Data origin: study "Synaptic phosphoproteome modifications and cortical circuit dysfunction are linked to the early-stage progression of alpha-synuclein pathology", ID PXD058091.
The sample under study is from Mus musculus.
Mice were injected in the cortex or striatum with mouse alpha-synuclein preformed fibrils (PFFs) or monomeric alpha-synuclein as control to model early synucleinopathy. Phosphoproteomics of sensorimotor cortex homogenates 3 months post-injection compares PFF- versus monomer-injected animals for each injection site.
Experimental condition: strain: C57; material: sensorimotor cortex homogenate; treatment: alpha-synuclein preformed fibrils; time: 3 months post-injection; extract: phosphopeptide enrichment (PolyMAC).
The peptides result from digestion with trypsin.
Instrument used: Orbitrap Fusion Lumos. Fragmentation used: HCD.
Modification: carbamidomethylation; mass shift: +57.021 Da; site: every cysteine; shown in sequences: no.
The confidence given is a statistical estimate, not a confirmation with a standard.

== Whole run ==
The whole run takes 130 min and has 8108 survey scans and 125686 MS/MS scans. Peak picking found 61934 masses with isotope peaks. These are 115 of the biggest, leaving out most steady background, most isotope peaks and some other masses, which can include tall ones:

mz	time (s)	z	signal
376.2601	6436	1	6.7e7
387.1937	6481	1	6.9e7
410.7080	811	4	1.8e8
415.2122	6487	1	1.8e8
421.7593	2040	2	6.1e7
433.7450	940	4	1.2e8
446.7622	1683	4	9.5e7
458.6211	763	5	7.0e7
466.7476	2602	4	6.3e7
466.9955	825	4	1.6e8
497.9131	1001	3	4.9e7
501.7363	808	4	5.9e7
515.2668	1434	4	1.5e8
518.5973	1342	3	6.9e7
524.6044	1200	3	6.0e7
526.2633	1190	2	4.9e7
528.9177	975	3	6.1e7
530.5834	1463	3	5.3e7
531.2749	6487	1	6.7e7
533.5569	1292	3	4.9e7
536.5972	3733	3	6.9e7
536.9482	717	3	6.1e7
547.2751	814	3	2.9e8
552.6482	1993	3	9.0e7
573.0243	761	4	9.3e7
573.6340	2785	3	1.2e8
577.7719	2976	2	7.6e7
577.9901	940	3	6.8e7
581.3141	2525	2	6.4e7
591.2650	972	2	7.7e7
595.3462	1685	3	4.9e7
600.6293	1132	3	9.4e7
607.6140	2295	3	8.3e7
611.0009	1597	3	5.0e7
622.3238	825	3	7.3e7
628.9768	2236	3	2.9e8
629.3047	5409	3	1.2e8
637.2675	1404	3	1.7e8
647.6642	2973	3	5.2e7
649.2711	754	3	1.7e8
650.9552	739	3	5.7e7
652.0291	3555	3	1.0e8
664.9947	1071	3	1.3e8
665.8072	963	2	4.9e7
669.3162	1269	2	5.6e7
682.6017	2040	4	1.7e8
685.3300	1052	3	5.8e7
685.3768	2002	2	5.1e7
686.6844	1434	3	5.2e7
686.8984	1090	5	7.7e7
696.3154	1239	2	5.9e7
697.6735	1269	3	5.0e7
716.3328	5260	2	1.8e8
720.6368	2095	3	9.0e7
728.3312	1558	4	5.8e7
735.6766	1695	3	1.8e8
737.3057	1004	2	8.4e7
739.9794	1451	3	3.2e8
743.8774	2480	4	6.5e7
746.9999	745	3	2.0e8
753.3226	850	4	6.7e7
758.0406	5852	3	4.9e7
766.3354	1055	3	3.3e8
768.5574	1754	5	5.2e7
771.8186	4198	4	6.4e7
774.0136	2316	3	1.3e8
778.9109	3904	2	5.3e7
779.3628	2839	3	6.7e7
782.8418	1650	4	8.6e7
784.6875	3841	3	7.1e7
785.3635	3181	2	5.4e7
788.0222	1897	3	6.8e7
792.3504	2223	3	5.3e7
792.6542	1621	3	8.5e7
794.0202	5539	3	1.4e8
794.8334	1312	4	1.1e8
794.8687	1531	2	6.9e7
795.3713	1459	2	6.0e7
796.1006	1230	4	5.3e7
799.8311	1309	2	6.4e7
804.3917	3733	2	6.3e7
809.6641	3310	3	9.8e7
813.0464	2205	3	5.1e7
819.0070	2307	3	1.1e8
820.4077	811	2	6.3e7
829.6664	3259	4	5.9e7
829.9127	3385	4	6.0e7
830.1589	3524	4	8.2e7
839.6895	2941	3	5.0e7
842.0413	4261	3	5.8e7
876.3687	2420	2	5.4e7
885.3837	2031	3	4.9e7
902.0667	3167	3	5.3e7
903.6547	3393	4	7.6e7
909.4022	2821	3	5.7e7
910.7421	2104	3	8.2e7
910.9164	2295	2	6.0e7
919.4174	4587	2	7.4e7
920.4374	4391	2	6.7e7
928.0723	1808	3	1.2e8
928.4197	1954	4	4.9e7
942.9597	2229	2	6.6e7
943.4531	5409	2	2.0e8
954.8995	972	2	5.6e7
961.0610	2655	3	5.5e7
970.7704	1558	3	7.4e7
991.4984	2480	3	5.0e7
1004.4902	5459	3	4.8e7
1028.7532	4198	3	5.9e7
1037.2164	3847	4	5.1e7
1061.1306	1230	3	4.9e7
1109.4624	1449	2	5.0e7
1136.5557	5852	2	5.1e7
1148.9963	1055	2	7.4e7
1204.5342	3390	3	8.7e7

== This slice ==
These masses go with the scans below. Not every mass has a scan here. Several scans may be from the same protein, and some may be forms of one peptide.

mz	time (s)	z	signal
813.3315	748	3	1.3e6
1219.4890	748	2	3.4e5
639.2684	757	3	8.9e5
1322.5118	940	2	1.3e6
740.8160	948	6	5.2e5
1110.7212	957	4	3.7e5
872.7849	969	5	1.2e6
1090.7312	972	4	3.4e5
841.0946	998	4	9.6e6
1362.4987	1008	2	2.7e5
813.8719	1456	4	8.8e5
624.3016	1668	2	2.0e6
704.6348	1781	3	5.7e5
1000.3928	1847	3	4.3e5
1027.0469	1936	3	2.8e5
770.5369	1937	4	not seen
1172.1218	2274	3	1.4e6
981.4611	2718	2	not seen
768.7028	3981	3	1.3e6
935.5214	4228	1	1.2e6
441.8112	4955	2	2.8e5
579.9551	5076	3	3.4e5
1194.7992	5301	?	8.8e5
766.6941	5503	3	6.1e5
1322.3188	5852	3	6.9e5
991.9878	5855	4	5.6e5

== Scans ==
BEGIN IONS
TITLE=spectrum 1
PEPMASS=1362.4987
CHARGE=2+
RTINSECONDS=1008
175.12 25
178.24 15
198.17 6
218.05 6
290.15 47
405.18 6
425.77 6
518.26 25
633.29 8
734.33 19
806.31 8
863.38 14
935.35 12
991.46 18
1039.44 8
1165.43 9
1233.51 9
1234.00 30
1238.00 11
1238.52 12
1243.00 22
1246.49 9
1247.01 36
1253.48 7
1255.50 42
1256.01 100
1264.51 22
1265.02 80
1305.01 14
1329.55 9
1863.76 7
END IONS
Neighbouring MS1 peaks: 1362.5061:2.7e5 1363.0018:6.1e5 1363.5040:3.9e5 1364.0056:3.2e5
Assignments:
- y1, 175.12
- y2, 290.15
- y3, 405.18
- y4, 518.26
- y5, 633.29
- y6, 734.33
- y7, 863.38
- y8, 991.46
- y10-H2O, 1255.50
- b9-H2O, 806.31
- b10-H2O, 935.35
- b12-H2O, 1165.43
Candidate: EGEAAGGDHETES(ph)TS(ph)DKETDIDDR
Match confidence: 25%
Next best: EGEAAGGDHETES(ph)T(ph)SDKETDIDDR, 20%; EGEAAGGDHETEST(ph)S(ph)DKETDIDDR, 15%; EGEAAGGDHET(ph)ES(ph)TSDKETDIDDR, 10%
Positional isomers that this scan does not fully resolve.
Protein: Phosphatidate cytidylyltransferase 1 (Cds1, P98191), if the peptide is right

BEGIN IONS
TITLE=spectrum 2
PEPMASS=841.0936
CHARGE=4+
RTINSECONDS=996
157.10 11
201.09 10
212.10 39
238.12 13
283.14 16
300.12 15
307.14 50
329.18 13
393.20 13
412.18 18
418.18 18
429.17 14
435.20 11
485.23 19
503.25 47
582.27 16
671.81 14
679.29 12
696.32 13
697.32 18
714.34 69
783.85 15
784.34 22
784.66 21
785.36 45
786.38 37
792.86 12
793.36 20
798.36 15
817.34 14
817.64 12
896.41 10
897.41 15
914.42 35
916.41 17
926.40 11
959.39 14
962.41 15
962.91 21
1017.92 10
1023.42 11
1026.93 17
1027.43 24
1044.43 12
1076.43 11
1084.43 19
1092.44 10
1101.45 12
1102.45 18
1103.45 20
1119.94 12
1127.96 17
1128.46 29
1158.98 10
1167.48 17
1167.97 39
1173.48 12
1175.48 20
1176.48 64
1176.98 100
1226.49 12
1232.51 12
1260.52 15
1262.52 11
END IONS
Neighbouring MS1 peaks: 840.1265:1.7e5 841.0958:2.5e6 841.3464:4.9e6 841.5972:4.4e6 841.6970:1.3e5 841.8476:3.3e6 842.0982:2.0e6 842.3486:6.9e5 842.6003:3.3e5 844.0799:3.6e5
Assignments:
- y2, 307.14
- y3, 435.20
- y4, 582.27
- y5, 696.32
- y8, 1044.43
- y9, 1101.45
- y19²⁺, 1092.44
- b3, 329.18
- b5, 503.25
- b7, 714.34
- b8²⁺, 393.20
- b9, 914.42
- y3-NH3, 418.18
- y5-NH3, 679.29
- y9-NH3, 1084.43
- y21-H3PO4²⁺, 1175.48
- b5-H2O, 485.23
- b7-NH3, 697.32
- b9-H2O, 896.41
- int(PNA), 283.14
- int(PNAE), 412.18
Candidate: KAESSPNAEPS(ph)DEGNSREHSAGSCTNFQCK
Match confidence: 45%
Next best: KAESSPNAEPSDEGNSREHS(ph)AGSCTNFQCK, 30%; KAESSPNAEPSDEGNS(ph)REHSAGSCTNFQCK, 15%
Positional isomers that this scan does not fully resolve.
Protein: SPARC-like protein 1 (Sparcl1, P70663)

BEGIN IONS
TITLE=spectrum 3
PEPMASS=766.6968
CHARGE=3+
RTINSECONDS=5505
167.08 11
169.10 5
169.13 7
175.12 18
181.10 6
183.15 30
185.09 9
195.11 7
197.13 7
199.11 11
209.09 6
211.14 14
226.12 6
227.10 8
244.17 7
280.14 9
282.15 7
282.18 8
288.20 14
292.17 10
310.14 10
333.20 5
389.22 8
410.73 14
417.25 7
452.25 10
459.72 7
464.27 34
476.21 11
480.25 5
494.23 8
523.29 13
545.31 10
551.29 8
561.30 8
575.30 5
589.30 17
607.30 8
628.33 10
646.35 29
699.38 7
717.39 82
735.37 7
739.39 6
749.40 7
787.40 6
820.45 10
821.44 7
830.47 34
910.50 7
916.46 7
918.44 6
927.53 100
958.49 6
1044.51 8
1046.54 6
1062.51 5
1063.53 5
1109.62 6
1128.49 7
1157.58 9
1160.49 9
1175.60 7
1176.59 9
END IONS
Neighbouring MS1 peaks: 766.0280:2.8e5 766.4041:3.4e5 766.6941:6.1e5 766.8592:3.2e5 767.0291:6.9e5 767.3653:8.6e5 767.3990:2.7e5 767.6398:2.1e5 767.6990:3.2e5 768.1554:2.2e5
Assignments:
- y1, 175.12
- y2, 288.20
- y3, 417.25
- y4, 545.31
- y5, 646.35
- y6, 717.39
- y7, 830.47
- y8, 927.53
- y8²⁺, 464.27
- b2, 227.10
- y6-H2O, 699.38
- y8-NH3, 910.50
- y10-H3PO4, 1109.62
- b2-H2O, 209.09
- b3-H3PO4, 310.14
- b5-H3PO4, 494.23
- b11-H3PO4, 1160.49
- a2, 199.11
- int(PS-H2O), 167.08
- int(LP-CO), 183.15
- int(PS), 185.09
- int(LP), 211.14
- int(PIA), 282.18
Candidate: EPT(ph)PSIASDIS(ph)LPIATQELR
Match confidence: 35%
Next best: EPT(ph)PSIAS(ph)DISLPIATQELR, 25%; EPTPSIAS(ph)DIS(ph)LPIATQELR, 15%; EPTPS(ph)IASDIS(ph)LPIATQELR, 10%
Positional isomers that this scan does not fully resolve.
Protein: Extended synaptotagmin-2 (Esyt2, Q3TZZ7)

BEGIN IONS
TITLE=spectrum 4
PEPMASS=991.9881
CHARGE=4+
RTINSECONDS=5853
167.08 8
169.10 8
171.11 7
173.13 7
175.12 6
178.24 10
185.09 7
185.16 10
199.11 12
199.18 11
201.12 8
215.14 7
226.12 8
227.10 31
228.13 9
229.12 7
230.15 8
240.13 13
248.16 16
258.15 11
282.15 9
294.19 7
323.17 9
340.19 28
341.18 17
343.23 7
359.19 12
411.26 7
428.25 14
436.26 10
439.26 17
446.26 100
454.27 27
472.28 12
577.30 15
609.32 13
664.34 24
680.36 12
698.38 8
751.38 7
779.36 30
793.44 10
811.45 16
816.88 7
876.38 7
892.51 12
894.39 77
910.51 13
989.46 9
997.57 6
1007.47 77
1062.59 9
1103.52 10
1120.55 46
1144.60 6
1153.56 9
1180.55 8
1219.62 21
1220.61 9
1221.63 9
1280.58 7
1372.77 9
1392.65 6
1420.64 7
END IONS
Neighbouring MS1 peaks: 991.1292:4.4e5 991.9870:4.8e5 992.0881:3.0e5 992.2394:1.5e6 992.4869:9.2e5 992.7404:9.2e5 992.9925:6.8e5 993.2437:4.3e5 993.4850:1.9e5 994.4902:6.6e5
Assignments:
- y2, 248.16
- y4, 446.26
- y5, 577.30
- y6, 664.34
- y7, 779.36
- y8, 894.39
- y9, 1007.47
- y10, 1120.55
- y11, 1219.62
- b2, 171.11
- b3, 258.15
- b5, 472.28
- b7, 698.38
- b8, 811.45
- b9, 910.51
- b10, 997.57
- y4-H2O, 428.25
- y8-H2O, 876.38
- y9-H2O, 989.46
- y10-NH3, 1103.52
- b3-H2O, 240.13
- b5-H2O, 454.27
- b7-H2O, 680.36
- b8-H2O, 793.44
- b9-H2O, 892.51
- b22-NH3²⁺, 1180.55
- a3, 230.15
- int(PS-H2O), 167.08
- int(SL-CO), 173.13
- int(PS), 185.09
- int(TP), 199.11
- int(SL), 201.12
- int(LT), 215.14
- int(PE), 227.10
- int(LN), 228.13
- int(ID), 229.12
- int(PEI), 340.19
- int(GSLT), 359.19
- int(PEIV), 439.26
Candidate: LGSLTPEIVSTPSS(ph)PEEEDKSILNAAVLIDDSMPTTK
Match confidence: 45%
Next best: LGSLTPEIVST(ph)PSSPEEEDKSILNAAVLIDDSMPTTK, 15%; LGSLTPEIVSTPS(ph)SPEEEDKSILNAAVLIDDSMPTTK, 15%; LGSLTPEIVSTPSSPEEEDKS(ph)ILNAAVLIDDSMPTTK, 10%
Positional isomers that this scan does not fully resolve.
Protein: UBX domain-containing protein 2B (Ubxn2b, Q0KL01)

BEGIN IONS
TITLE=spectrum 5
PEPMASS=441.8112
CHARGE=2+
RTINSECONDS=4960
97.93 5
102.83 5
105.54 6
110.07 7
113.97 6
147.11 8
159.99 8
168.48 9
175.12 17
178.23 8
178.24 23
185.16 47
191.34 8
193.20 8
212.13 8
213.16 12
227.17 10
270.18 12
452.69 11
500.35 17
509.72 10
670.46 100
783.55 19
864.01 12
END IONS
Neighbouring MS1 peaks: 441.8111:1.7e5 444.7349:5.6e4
Assignments:
- y1, 175.12
- y4, 500.35
- y6, 670.46
- y7, 783.55
- b2, 213.16
- b3, 270.18
- a2, 185.16
- int(LL), 227.17
Candidate: VLGLVLLR
Match confidence: 90%
Protein: ER degradation-enhancing alpha-mannosidase-like protein 1 (Edem1, Q925U4) (or a close relative)

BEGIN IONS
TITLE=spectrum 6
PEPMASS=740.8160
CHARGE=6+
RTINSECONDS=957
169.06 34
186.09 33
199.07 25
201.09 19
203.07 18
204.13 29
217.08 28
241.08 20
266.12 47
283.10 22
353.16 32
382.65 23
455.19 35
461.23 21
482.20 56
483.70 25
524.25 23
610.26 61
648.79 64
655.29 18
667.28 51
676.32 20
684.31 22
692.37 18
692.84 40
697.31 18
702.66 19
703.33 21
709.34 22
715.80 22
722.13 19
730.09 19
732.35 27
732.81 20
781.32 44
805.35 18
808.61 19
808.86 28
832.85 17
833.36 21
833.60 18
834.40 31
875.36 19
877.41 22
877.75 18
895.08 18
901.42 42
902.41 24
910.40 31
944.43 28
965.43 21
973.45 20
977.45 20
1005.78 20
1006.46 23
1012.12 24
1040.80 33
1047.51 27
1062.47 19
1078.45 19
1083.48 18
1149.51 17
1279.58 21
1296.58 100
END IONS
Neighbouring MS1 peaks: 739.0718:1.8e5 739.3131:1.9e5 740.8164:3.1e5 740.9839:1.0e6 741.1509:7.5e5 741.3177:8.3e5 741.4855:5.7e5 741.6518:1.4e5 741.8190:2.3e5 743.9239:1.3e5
Assignments:
- y2, 204.13
- y4, 461.23
- y9, 1062.47
- y11, 1296.58
- y11²⁺, 648.79
- b2, 266.12
- b3, 353.16
- b4, 482.20
- b5, 610.26
- b6, 667.28
- b7, 781.32
- b8²⁺, 455.19
- b9²⁺, 483.70
- b7-NH3²⁺, 382.65
Candidate: HQSEQGNQGQES(ph)DSEAEGEDKAAGSKEHIPHTEQQDQEGK
Match confidence: 40%
Next best: HQSEQGNQGQESDS(ph)EAEGEDKAAGSKEHIPHTEQQDQEGK, 30%; HQSEQGNQGQESDSEAEGEDKAAGS(ph)KEHIPHTEQQDQEGK, 20%
Positional isomers that this scan does not fully resolve.
Protein: SPARC-like protein 1 (Sparcl1, P70663)

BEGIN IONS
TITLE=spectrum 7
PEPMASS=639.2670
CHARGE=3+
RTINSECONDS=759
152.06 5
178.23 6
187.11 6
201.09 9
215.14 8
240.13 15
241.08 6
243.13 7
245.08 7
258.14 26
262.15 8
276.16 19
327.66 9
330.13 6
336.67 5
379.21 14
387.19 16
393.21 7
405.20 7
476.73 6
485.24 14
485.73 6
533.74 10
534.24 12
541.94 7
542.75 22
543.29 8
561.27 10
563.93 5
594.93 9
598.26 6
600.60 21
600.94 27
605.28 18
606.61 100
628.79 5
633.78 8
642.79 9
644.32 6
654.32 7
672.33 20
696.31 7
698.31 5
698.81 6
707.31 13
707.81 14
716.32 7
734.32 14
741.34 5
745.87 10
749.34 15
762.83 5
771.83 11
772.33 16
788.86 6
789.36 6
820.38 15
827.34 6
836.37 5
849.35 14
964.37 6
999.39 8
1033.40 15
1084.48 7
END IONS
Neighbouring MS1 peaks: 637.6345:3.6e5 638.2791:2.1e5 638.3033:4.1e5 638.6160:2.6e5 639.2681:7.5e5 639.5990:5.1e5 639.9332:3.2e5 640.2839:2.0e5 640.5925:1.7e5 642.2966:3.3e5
Assignments:
- y2, 276.16
- y3, 405.20
- y4, 534.24
- y5, 605.28
- y6, 734.32
- y7, 849.35
- y8, 964.37
- b4, 543.29
- b5, 672.33
- b5²⁺, 336.67
- b6²⁺, 393.21
- y2-H2O, 258.14
- y3-H2O, 387.19
- y9-H3PO4, 1033.40
- b5-H2O, 654.32
- b5-H2O²⁺, 327.66
- b8-H3PO4²⁺, 485.24
- b9-H3PO4, 1084.48
- b9-H3PO4²⁺, 542.75
- b11-H3PO4²⁺, 642.79
- b12-H3PO4²⁺, 707.31
- b13-H3PO4²⁺, 771.83
- prec-H3PO4³⁺, 606.61
- int(EA), 201.09
- int(EI-CO), 215.14
- int(EI), 243.13
- int(DE), 245.08
- int(EAE), 330.13
- b12-H3PO4²⁺+i, 707.81
- b13-H3PO4²⁺+i, 772.33
Candidate: EREKEIS(ph)DDEAEEEK
Match confidence: 99%
Protein: Heat shock protein HSP 90-beta (Hsp90ab1, P11499)

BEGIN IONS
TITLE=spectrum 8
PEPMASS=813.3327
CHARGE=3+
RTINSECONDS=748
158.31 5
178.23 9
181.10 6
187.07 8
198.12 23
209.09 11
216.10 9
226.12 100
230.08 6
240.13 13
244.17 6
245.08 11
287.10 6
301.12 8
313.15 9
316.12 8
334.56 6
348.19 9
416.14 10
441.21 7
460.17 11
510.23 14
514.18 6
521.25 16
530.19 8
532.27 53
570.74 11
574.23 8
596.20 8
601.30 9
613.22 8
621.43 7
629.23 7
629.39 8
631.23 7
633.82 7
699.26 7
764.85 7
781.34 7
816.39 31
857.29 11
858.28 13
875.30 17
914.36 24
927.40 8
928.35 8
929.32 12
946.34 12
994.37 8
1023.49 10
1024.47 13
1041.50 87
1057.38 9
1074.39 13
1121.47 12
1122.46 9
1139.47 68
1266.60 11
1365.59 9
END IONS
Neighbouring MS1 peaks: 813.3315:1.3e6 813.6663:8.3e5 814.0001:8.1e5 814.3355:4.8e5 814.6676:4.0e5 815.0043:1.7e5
Assignments:
- y3, 348.19
- y5, 532.27
- y6, 699.26
- y8, 914.36
- y10, 1139.47
- b3, 230.08
- b4, 287.10
- b5, 416.14
- b6, 530.19
- b7, 631.23
- b9, 875.30
- b10, 946.34
- b11, 1074.39
- y6-H3PO4, 601.30
- y8-H3PO4, 816.39
- y10-H3PO4, 1041.50
- y10-H2O, 1121.47
- y10-NH3, 1122.46
- y10-H3PO4²⁺, 521.25
- y12-H3PO4, 1266.60
- b7-H2O, 613.22
- b9-H2O, 857.29
- b9-NH3, 858.28
- b10-NH3, 929.32
- b11-NH3, 1057.38
- int(GE), 187.07
- int(QP-CO), 198.12
- int(NT), 216.10
- int(QP), 226.12
- int(DE), 245.08
- int(GEN), 301.12
- int(PQS), 313.15
- int(DEA), 316.12
- int(QPQS), 441.21
- int(ENTD), 460.17
Candidate: DGGGENTDEAQPQPQSQS(ph)PSSNK
Match confidence: 98%
Protein: Serine/threonine-protein phosphatase 2A 56 kDa regulatory subunit (Ppp2r5d, Q7TNL5)

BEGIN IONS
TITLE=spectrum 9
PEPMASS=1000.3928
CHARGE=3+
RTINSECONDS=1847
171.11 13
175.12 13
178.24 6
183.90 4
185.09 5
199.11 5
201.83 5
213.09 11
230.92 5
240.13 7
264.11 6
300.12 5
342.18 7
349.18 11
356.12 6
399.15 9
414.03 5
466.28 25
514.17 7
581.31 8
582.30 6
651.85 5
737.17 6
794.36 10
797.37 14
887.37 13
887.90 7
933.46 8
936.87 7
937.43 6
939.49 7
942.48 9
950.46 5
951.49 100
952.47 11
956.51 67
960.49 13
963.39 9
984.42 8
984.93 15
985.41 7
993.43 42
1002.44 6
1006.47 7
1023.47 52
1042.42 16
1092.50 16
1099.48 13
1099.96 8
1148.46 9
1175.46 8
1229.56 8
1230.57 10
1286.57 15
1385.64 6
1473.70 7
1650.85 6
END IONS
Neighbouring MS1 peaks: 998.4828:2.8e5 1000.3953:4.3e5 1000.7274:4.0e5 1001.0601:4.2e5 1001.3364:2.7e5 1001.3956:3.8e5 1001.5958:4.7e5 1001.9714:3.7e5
Assignments:
- y1, 175.12
- y3, 466.28
- y4, 581.31
- y6, 797.37
- y8, 1023.47
- y18²⁺, 1042.42
- y20²⁺, 1148.46
- b2, 171.11
- b4, 342.18
- y9-H3PO4, 1092.50
- y10-H3PO4, 1229.56
- y11-H3PO4, 1286.57
- y12-H3PO4, 1385.64
- y14-H3PO4²⁺, 794.36
- y16-H3PO4²⁺, 887.37
- y18-H3PO4²⁺, 993.43
- y20-H3PO4²⁺, 1099.48
- int(DSP), 300.12
- int(DPDA), 399.15
- y10-H3PO4+i, 1230.57
Candidate: GLNGCDSPDPDADDSVGHS(ph)PESEDKYR
Match confidence: 99%
Protein: Myocyte-specific enhancer factor 2C (Mef2c, Q8CFN5)

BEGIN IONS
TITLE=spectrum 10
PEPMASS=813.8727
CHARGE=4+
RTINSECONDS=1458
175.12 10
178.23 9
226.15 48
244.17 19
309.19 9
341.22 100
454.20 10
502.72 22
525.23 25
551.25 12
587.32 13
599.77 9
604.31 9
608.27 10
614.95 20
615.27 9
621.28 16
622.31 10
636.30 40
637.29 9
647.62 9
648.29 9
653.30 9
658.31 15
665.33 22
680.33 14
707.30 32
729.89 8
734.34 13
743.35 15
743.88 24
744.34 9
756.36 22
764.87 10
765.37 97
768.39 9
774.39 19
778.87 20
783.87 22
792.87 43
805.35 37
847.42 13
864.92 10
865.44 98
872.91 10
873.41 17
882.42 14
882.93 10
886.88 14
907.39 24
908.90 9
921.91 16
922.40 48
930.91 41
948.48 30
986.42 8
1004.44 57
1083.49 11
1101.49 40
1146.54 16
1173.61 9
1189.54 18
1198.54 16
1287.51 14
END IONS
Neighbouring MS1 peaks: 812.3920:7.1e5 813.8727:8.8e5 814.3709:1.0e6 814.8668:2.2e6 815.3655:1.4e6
Assignments:
- y8, 907.39
- y8²⁺, 454.20
- y9, 1004.44
- y9²⁺, 502.72
- y10, 1101.49
- y10²⁺, 551.25
- y11, 1198.54
- y11²⁺, 599.77
- y12²⁺, 648.29
- b16²⁺, 930.91
- b17³⁺, 653.30
- y9-H2O, 986.42
- b15-NH3²⁺, 886.88
- b16-H2O²⁺, 921.91
- b16-NH3²⁺, 922.40
- int(PPPPPT), 587.32
Candidate: QQSQPTKESS(ph)PPREEAPPPPPPTEDSCAK
Match confidence: 55%
Next best: QQSQPTKES(ph)SPPREEAPPPPPPTEDSCAK, 20%; QQS(ph)QPTKESSPPREEAPPPPPPTEDSCAK, 10%; QQSQPT(ph)KESSPPREEAPPPPPPTEDSCAK, 5%
Positional isomers that this scan does not fully resolve.
Protein: DNA-binding protein SATB2 (Satb2, Q8VI24)

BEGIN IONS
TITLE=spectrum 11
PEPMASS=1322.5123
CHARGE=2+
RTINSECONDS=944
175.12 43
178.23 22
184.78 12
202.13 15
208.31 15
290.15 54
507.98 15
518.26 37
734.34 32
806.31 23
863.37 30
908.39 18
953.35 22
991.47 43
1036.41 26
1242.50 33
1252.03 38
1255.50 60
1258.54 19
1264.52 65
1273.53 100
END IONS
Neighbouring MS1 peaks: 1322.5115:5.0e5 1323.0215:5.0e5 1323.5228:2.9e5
Assignments:
- y1, 175.12
- y2, 290.15
- y4, 518.26
- y6, 734.34
- y7, 863.37
- y8, 991.47
- b10, 953.35
- b9-H2O, 806.31
- b11-H2O, 1036.41
- prec-H3PO4²⁺, 1273.53
Candidate: EGEAAGGDHETES(ph)TSDKETDIDDR
Match confidence: 40%
Next best: EGEAAGGDHET(ph)ESTSDKETDIDDR, 15%; EGEAAGGDHETESTS(ph)DKETDIDDR, 15%; EGEAAGGDHETEST(ph)SDKETDIDDR, 15%
Positional isomers that this scan does not fully resolve.
Protein: Phosphatidate cytidylyltransferase 1 (Cds1, P98191)

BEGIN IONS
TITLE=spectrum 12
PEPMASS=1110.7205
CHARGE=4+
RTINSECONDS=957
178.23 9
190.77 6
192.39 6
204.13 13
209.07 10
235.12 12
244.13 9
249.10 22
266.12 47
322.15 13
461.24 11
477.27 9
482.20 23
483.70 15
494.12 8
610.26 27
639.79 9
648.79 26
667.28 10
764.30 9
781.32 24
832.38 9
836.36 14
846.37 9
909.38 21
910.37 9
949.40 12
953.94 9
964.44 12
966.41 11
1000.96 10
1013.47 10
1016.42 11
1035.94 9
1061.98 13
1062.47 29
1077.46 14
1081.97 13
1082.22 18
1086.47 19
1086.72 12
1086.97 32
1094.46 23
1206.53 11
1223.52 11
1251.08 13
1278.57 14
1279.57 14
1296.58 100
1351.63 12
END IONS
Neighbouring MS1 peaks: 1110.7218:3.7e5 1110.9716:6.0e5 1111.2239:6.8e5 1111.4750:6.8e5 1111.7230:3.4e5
Assignments:
- y2, 204.13
- y4, 461.24
- y7, 832.38
- y9, 1062.47
- y11, 1296.58
- y11²⁺, 648.79
- b2, 266.12
- b4, 482.20
- b5, 610.26
- b6, 667.28
- b7, 781.32
- b8, 909.38
- b9, 966.41
- b9²⁺, 483.70
- b10, 1094.46
- b11, 1223.52
- y11-H2O, 1278.57
- y11-NH3, 1279.57
- y11-H2O²⁺, 639.79
- y18-H3PO4²⁺, 1000.96
- y23-H3PO4²⁺, 1251.08
- b2-NH3, 249.10
- b7-NH3, 764.30
- int(PH), 235.12
- int(DK), 244.13
Candidate: HQSEQGNQGQESDSEAEGEDKAAGS(ph)KEHIPHTEQQDQEGK
Match confidence: 65%
Next best: HQSEQGNQGQESDS(ph)EAEGEDKAAGSKEHIPHTEQQDQEGK, 15%; HQSEQGNQGQES(ph)DSEAEGEDKAAGSKEHIPHTEQQDQEGK, 10%
Positional isomers that this scan does not fully resolve.
Protein: SPARC-like protein 1 (Sparcl1, P70663)

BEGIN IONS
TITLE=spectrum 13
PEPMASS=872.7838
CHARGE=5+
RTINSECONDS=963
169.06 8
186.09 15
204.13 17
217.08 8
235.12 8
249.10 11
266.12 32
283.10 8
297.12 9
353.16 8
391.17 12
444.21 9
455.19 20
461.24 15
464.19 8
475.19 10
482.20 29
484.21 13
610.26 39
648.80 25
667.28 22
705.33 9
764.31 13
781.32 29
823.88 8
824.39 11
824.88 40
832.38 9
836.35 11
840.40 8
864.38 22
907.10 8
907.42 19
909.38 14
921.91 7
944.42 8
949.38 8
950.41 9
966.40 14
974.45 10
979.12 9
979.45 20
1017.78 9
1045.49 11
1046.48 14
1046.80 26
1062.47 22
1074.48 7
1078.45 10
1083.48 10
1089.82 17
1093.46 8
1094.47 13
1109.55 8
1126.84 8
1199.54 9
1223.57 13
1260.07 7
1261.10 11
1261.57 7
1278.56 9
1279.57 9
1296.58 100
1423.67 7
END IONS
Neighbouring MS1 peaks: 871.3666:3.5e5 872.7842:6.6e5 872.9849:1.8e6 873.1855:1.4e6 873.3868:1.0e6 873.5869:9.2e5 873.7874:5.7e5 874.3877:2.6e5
Assignments:
- y2, 204.13
- y4, 461.24
- y7, 832.38
- y9, 1062.47
- y10, 1199.54
- y11, 1296.58
- y11²⁺, 648.80
- y12²⁺, 705.33
- y17²⁺, 974.45
- y19²⁺, 1045.49
- y20²⁺, 1109.55
- y23²⁺, 1260.07
- y23³⁺, 840.40
- y25³⁺, 907.10
- y27³⁺, 979.12
- y29³⁺, 1046.48
- b2, 266.12
- b3, 353.16
- b4, 482.20
- b5, 610.26
- b6, 667.28
- b7, 781.32
- b7²⁺, 391.17
- b8, 909.38
- b8²⁺, 455.19
- b9, 966.40
- b10, 1094.47
- y4-NH3, 444.21
- y11-H2O, 1278.56
- y11-NH3, 1279.57
- b2-NH3, 249.10
- b4-H2O, 464.19
- b5-NH3²⁺, 297.12
- b7-NH3, 764.31
- b9-NH3, 949.38
- b9-NH3²⁺, 475.19
- int(QG), 186.09
- int(SE), 217.08
- int(PH), 235.12
- y27³⁺+i, 979.45
Candidate: HQSEQGNQGQESDSEAEGEDKAAGSKEHIPHTEQQDQEGK
Match confidence: 99%
Protein: SPARC-like protein 1 (Sparcl1, P70663)

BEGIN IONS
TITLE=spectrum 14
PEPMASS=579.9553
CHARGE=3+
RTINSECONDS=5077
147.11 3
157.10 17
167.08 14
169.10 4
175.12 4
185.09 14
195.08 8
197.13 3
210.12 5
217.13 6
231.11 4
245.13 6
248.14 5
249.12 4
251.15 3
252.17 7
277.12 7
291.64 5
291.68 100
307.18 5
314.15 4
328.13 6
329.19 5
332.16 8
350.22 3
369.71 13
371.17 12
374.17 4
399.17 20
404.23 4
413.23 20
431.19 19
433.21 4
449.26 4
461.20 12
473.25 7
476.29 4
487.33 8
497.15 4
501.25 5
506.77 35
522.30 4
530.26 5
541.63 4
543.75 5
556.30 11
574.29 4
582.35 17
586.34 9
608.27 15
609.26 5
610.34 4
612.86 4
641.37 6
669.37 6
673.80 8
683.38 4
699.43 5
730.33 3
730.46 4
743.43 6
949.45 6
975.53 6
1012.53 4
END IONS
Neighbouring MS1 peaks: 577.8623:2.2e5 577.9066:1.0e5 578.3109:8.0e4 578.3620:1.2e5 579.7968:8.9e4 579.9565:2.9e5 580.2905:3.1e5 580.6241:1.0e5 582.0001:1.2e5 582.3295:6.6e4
Assignments:
- y1, 175.12
- y3, 329.19
- y5, 582.35
- y5²⁺, 291.68
- y9, 1012.53
- y9²⁺, 506.77
- y10²⁺, 556.30
- y11²⁺, 612.86
- b4-NH3, 497.15
- a2, 248.14
- prec-NH3³⁺, 574.29
- int(PAFD), 431.19
Candidate: QFS(ph)ALVPAFDPRPGR
Match confidence: 90%
Protein: E3 ubiquitin-protein ligase HECTD1 (Hectd1, Q69ZR2)

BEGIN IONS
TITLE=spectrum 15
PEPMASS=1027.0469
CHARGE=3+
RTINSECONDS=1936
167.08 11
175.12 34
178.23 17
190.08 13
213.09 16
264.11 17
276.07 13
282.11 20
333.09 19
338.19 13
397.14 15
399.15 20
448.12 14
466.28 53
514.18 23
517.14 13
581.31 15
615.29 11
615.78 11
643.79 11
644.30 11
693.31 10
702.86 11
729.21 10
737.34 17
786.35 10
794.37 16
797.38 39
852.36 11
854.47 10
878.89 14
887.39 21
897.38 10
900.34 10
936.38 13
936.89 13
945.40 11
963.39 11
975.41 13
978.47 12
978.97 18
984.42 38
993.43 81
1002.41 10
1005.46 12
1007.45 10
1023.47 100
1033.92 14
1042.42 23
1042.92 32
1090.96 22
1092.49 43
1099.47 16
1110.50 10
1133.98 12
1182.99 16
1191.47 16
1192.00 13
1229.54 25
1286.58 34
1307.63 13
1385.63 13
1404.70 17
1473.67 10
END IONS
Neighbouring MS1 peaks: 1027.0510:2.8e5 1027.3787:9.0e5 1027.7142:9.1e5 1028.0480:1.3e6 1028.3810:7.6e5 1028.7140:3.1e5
Compared with scan 9, this peptide measures about 79.96 Da heavier. Shared peaks include that scan's y1, y3, y4, y6, y8 and y18²⁺.
Assignments:
- y1, 175.12
- y2, 338.19
- y3, 466.28
- y4, 581.31
- y6, 797.38
- y8, 1023.47
- y16²⁺, 936.38
- y18²⁺, 1042.42
- y5-NH3, 693.31
- y8-H2O, 1005.46
- y9-H3PO4, 1092.49
- y10-H3PO4, 1229.54
- y10-H3PO4²⁺, 615.29
- y11-H3PO4, 1286.58
- y11-H3PO4²⁺, 643.79
- y16-H3PO4²⁺, 887.39
- y18-H3PO4²⁺, 993.43
- y18-NH3²⁺, 1033.92
- y20-H3PO4²⁺, 1099.47
- int(PD), 213.09
- int(CD), 276.07
- int(GCD), 333.09
- int(DPDA), 399.15
- int(PDADD), 514.18
- y11-H3PO4²⁺+i, 644.30
- y18²⁺+i, 1042.92
Candidate: GLNGCDS(ph)PDPDADDSVGHS(ph)PESEDKYR
Match confidence: 99%
Protein: Myocyte-specific enhancer factor 2C (Mef2c, Q8CFN5)

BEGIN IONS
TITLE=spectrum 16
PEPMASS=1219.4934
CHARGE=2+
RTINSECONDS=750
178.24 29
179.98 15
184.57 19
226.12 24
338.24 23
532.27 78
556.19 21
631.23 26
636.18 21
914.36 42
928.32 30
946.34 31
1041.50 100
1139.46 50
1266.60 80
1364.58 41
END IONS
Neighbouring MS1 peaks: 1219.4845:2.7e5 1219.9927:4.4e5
Same neutral mass as scan 8, in a different charge state and at about the same time. Shared peaks include that scan's b7, b10, y5, y8 and y10.
Assignments:
- y5, 532.27
- y8, 914.36
- y10, 1139.46
- y12, 1364.58
- b7, 631.23
- b10, 946.34
- y10-H3PO4, 1041.50
- y12-H3PO4, 1266.60
- b10-H2O, 928.32
- int(QP), 226.12
Candidate: DGGGENTDEAQPQPQSQS(ph)PSSNK
Match confidence: 80%
Next best: DGGGENTDEAQPQPQS(ph)QSPSSNK, 10%
Positional isomers that this scan does not fully resolve.
Protein: Serine/threonine-protein phosphatase 2A 56 kDa regulatory subunit (Ppp2r5d, Q7TNL5)

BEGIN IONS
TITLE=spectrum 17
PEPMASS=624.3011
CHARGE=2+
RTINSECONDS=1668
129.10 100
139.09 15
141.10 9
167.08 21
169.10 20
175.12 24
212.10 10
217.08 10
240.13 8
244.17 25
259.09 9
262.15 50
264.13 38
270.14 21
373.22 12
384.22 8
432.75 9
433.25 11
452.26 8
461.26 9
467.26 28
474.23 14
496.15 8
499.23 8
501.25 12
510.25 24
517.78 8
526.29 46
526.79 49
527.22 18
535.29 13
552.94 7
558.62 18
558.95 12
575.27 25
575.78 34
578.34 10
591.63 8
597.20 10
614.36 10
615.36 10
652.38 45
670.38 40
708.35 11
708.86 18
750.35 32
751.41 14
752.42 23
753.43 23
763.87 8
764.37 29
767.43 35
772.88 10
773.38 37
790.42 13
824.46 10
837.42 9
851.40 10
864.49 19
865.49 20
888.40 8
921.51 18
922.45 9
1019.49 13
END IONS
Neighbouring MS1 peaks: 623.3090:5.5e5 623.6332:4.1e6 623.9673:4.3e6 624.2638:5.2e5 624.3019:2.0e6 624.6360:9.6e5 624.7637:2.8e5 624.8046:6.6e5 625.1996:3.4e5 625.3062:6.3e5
Assignments: none made
Candidate: no peptide assigned

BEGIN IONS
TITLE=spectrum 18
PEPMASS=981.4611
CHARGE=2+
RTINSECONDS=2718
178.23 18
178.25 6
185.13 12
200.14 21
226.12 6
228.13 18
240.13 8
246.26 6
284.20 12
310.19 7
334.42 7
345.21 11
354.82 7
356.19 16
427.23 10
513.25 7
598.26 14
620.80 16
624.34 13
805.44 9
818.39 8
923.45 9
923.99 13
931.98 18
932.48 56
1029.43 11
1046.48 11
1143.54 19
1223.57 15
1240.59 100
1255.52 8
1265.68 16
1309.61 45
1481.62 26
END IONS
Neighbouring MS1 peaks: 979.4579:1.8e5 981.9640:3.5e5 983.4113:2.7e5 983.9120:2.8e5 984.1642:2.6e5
Assignments:
- y7, 818.39
- y9, 1046.48
- y10, 1143.54
- y11, 1240.59
- y11²⁺, 620.80
- b2, 228.13
- b3, 356.19
- b4, 427.23
- y11-NH3, 1223.57
- y12-H3PO4, 1309.61
- b6-H3PO4, 624.34
- a2, 200.14
- prec-H3PO4²⁺, 932.48
- int(PMNLG), 513.25
Candidate: NIQAKS(ph)PPPMNLGMNNR
Match confidence: 99%
Protein: Myocyte-specific enhancer factor 2C (Mef2c, Q8CFN5)

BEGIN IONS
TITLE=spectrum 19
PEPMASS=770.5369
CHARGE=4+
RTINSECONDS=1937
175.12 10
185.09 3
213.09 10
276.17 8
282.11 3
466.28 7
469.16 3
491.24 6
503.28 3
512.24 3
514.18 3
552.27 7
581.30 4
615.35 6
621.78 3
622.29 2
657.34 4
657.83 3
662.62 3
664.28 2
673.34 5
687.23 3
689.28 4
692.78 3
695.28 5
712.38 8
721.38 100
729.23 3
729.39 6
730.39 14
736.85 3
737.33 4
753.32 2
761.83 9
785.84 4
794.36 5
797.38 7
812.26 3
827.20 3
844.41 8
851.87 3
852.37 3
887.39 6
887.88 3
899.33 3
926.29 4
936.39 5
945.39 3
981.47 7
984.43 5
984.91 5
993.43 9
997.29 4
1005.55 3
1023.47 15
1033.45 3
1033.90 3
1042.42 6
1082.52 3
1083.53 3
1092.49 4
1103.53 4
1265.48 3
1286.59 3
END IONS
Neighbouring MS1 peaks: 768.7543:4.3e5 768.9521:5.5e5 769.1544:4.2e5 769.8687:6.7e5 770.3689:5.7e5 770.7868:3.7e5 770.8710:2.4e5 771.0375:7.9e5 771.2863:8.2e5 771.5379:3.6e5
The same neutral mass as scan 15, in a different charge state and at about the same time. Recurring here: scan 15's y1, y3, y4, y6, y8, y16²⁺ and y18²⁺.
Assignments:
- y1, 175.12
- y3, 466.28
- y4, 581.30
- y6, 797.38
- y8, 1023.47
- y8²⁺, 512.24
- y10²⁺, 664.28
- y11²⁺, 692.78
- y13²⁺, 785.84
- y16²⁺, 936.39
- y18²⁺, 1042.42
- y18³⁺, 695.28
- y9-H3PO4, 1092.49
- y11-H3PO4, 1286.59
- y13-H3PO4²⁺, 736.85
- y14-H3PO4²⁺, 794.36
- y15-H3PO4²⁺, 851.87
- y16-H3PO4²⁺, 887.39
- y18-H3PO4²⁺, 993.43
- y18-NH3²⁺, 1033.90
- int(PDADD), 514.18
Candidate: GLNGCDS(ph)PDPDADDSVGHS(ph)PESEDKYR
Match confidence: 99%
Protein: Myocyte-specific enhancer factor 2C (Mef2c, Q8CFN5)

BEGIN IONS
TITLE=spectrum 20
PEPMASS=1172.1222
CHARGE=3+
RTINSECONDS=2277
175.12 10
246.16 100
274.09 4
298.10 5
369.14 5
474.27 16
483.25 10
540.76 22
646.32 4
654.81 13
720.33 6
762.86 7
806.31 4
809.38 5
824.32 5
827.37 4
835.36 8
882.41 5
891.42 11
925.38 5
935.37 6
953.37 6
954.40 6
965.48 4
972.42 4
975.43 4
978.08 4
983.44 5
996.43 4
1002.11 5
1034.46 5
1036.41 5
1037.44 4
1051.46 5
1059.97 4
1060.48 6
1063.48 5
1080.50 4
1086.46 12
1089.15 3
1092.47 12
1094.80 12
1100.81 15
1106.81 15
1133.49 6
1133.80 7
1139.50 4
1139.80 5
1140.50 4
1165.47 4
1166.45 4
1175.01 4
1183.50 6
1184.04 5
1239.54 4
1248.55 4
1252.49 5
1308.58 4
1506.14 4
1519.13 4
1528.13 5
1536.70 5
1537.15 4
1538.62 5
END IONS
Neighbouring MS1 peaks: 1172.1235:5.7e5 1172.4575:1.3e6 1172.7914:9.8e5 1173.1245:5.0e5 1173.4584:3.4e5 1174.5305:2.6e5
Assignments:
- y1, 175.12
- y2, 246.16
- y4, 474.27
- y6, 646.32
- y7, 809.38
- y8, 965.48
- y8²⁺, 483.25
- y9, 1080.50
- y9²⁺, 540.76
- y11²⁺, 654.81
- y13²⁺, 762.86
- y14²⁺, 827.37
- y15²⁺, 891.42
- y19²⁺, 1166.45
- b9, 824.32
- b10, 953.37
- y9-NH3, 1063.48
- y15-H2O²⁺, 882.41
- y17-H3PO4²⁺, 983.44
- b3-H2O, 298.10
- b4-H2O, 369.14
- b9-H2O, 806.31
- b11-H2O, 1036.41
- b13-H3PO4, 1252.49
Candidate: EGEAAGGDHETES(ph)TS(ph)DKETDIDDRYGDLDAR
Match confidence: 55%
Next best: EGEAAGGDHETEST(ph)S(ph)DKETDIDDRYGDLDAR, 30%; EGEAAGGDHET(ph)ESTS(ph)DKETDIDDRYGDLDAR, 10%
Positional isomers that this scan does not fully resolve.
Protein: Phosphatidate cytidylyltransferase 1 (Cds1, P98191)

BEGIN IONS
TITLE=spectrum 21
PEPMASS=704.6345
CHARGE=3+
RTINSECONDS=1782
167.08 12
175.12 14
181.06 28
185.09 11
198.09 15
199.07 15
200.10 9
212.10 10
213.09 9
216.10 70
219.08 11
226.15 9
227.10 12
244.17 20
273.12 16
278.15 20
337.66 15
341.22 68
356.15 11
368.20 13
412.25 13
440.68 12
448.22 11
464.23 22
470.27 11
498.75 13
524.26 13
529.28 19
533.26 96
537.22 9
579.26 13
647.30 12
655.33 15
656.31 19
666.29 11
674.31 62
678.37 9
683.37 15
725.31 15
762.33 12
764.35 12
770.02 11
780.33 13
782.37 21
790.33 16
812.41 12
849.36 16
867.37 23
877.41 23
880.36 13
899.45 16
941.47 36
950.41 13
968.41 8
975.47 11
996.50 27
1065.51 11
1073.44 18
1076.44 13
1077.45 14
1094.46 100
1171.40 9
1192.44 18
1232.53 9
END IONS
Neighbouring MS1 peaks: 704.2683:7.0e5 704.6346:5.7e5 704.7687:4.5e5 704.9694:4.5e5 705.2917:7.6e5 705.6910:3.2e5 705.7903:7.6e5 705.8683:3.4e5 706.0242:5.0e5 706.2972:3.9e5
Assignments:
- y1, 175.12
- y4, 448.22
- y6, 674.31
- y6²⁺, 337.66
- y9, 941.47
- b11, 1171.40
- y4-NH3²⁺, 216.10
- y6-H2O, 656.31
- y13-H3PO4²⁺, 647.30
- b4-H3PO4, 368.20
- b5-H2O²⁺, 273.12
- b8-H3PO4, 790.33
- b11-H3PO4, 1073.44
- b11-H3PO4²⁺, 537.22
Candidate: ARAS(ph)PSAS(ph)PADPGLPEGSER
Match confidence: 80%
Next best: ARASPS(ph)AS(ph)PADPGLPEGSER, 5%
Positional isomers that this scan does not fully resolve.
Protein: Regulator of G-protein signaling 20 (Rgs20, Q9QZB1)

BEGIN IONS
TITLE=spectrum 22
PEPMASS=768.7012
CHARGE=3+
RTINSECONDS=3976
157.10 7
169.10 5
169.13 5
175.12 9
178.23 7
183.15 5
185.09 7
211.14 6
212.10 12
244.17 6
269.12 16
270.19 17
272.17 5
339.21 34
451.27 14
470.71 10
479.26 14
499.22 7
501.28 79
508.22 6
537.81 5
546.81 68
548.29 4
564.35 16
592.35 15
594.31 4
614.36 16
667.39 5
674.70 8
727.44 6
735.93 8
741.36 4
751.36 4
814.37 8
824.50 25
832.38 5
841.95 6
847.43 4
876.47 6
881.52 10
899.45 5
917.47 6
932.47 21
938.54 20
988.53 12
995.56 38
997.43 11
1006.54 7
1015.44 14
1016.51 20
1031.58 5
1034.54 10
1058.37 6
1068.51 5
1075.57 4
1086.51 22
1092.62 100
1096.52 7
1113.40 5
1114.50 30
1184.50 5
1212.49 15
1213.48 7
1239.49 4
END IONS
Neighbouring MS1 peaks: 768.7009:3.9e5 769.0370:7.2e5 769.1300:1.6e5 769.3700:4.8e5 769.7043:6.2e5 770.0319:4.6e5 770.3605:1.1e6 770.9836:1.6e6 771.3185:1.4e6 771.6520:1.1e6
Assignments:
- y1, 175.12
- y5, 501.28
- y6, 614.36
- y7, 727.44
- y8, 824.50
- y9, 881.52
- y10, 938.54
- y11, 995.56
- y12, 1092.62
- y12²⁺, 546.81
- b2, 270.19
- b8, 832.38
- b11, 1113.40
- b12, 1212.49
- y12-H2O²⁺, 537.81
- b3-H3PO4, 339.21
- b8-H2O, 814.37
- b11-H3PO4, 1015.44
- b11-H3PO4²⁺, 508.22
- b12-H3PO4, 1114.50
- b23-H3PO4²⁺, 1016.51
- int(GV), 157.10
- int(PL-CO), 183.15
- int(PL), 211.14
- int(PGG), 212.10
- int(PGGG), 269.12
- int(PGGGPL), 479.26
Candidate: RLS(ph)PPGGSGS(ph)GVPGGGPLLPTAGR
Match confidence: 50%
Next best: RLS(ph)PPGGS(ph)GSGVPGGGPLLPTAGR, 45%
Positional isomers that this scan does not fully resolve.
Protein: Neuroligin-2 (Nlgn2, Q69ZK9)

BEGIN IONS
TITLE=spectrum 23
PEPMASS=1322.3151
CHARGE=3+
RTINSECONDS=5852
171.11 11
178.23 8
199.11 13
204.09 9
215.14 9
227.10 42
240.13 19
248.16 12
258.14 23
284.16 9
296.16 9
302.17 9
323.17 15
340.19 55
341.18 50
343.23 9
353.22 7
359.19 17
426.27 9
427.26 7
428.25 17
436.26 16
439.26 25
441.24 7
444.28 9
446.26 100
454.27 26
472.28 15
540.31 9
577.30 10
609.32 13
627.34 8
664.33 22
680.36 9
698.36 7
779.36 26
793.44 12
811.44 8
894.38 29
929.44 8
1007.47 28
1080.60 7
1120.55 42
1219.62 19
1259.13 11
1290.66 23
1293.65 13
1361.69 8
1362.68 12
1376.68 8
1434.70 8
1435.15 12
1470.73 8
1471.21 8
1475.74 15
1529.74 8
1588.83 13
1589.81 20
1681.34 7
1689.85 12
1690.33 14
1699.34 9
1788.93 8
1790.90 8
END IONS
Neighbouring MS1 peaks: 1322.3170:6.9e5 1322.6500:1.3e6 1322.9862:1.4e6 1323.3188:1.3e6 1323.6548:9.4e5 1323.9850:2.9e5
Assignments:
- y2, 248.16
- y4, 446.26
- y5, 577.30
- y6, 664.33
- y7, 779.36
- y8, 894.38
- y9, 1007.47
- y10, 1120.55
- y11, 1219.62
- y12, 1290.66
- y13, 1361.69
- y14, 1475.74
- y15, 1588.83
- y17, 1788.93
- b2, 171.11
- b3, 258.14
- b5, 472.28
- b7, 698.36
- y4-H2O, 428.25
- b3-H2O, 240.13
- b4-H2O, 353.22
- b5-H2O, 454.27
- b7-H2O, 680.36
- b8-H2O, 793.44
- b11-H2O, 1080.60
- b28-H2O²⁺, 1470.73
- b28-NH3²⁺, 1471.21
- a5, 444.28
- int(TP), 199.11
- int(LT), 215.14
- int(PE), 227.10
- int(SLT-H2O), 284.16
- int(SLT), 302.17
- int(PEI), 340.19
- int(GSLT), 359.19
- int(PEIV), 439.26
- int(LTPE), 441.24
- int(PEIVST), 627.34
Candidate: LGSLTPEIVSTPSS(ph)PEEEDKSILNAAVLIDDSMPTTK
Match confidence: 40%
Next best: LGSLTPEIVST(ph)PSSPEEEDKSILNAAVLIDDSMPTTK, 25%; LGSLTPEIVS(ph)TPSSPEEEDKSILNAAVLIDDSMPTTK, 15%; LGSLTPEIVSTPS(ph)SPEEEDKSILNAAVLIDDSMPTTK, 10%
Positional isomers that this scan does not fully resolve.
Protein: UBX domain-containing protein 2B (Ubxn2b, Q0KL01)

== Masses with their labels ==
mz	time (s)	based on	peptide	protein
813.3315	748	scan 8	DGGGENTDEAQPQPQSQS(ph)PSSNK	Ppp2r5d
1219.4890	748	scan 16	DGGGENTDEAQPQPQSQS(ph)PSSNK (site uncertain)	Ppp2r5d
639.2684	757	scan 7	EREKEIS(ph)DDEAEEEK	Hsp90ab1
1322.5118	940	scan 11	EGEAAGGDHETES(ph)TSDKETDIDDR (site uncertain)	Cds1
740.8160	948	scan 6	HQSEQGNQGQES(ph)DSEAEGEDKAAGSKEHIPHTEQQDQEGK (site uncertain)	Sparcl1
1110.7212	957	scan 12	HQSEQGNQGQESDSEAEGEDKAAGS(ph)KEHIPHTEQQDQEGK (site uncertain)	Sparcl1
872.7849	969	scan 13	HQSEQGNQGQESDSEAEGEDKAAGSKEHIPHTEQQDQEGK	Sparcl1
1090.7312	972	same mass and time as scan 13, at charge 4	HQSEQGNQGQESDSEAEGEDKAAGSKEHIPHTEQQDQEGK	Sparcl1
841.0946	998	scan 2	KAESSPNAEPS(ph)DEGNSREHSAGSCTNFQCK (site uncertain)	Sparcl1
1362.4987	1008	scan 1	EGEAAGGDHETES(ph)TS(ph)DKETDIDDR (only a guess)	Cds1, if the peptide is right
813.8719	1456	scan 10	QQSQPTKESS(ph)PPREEAPPPPPPTEDSCAK (site uncertain)	Satb2
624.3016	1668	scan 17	not assigned	-
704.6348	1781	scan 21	ARAS(ph)PSAS(ph)PADPGLPEGSER (site uncertain)	Rgs20
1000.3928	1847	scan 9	GLNGCDSPDPDADDSVGHS(ph)PESEDKYR	Mef2c
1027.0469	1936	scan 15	GLNGCDS(ph)PDPDADDSVGHS(ph)PESEDKYR	Mef2c
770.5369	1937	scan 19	GLNGCDS(ph)PDPDADDSVGHS(ph)PESEDKYR	Mef2c
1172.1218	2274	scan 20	EGEAAGGDHETES(ph)TS(ph)DKETDIDDRYGDLDAR (site uncertain)	Cds1
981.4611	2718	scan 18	NIQAKS(ph)PPPMNLGMNNR	Mef2c
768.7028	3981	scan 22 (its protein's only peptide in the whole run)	RLS(ph)PPGGSGS(ph)GVPGGGPLLPTAGR (site uncertain)	Nlgn2 (rests on one peptide)
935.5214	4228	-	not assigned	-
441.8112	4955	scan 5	VLGLVLLR	Edem1 (or a close relative)
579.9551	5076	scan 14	QFS(ph)ALVPAFDPRPGR	Hectd1
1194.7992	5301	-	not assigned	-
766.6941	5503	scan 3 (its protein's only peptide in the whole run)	EPT(ph)PSIASDIS(ph)LPIATQELR (site uncertain)	Esyt2 (rests on one peptide)
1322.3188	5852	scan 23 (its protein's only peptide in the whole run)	LGSLTPEIVSTPSS(ph)PEEEDKSILNAAVLIDDSMPTTK (site uncertain)	Ubxn2b (rests on one peptide)
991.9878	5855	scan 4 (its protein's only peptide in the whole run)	LGSLTPEIVSTPSS(ph)PEEEDKSILNAAVLIDDSMPTTK (site uncertain)	Ubxn2b (rests on one peptide)

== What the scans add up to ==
- Scans 2, 6, 12 and 13: 2 peptides of SPARC-like protein 1 (Sparcl1, P70663). These scans cover residues 259-298 and 396-425 of its 650 residues.
- Scans 9, 15, 18 and 19: 2 peptides of Myocyte-specific enhancer factor 2C (Mef2c, Q8CFN5). These scans cover residues 92-118 and 235-251 of its 474 residues.
- Scans 11 and 20: 2 peptides of Phosphatidate cytidylyltransferase 1 (Cds1, P98191). These scans cover residues 23-53 of its 461 residues. Scan 1 may belong here too.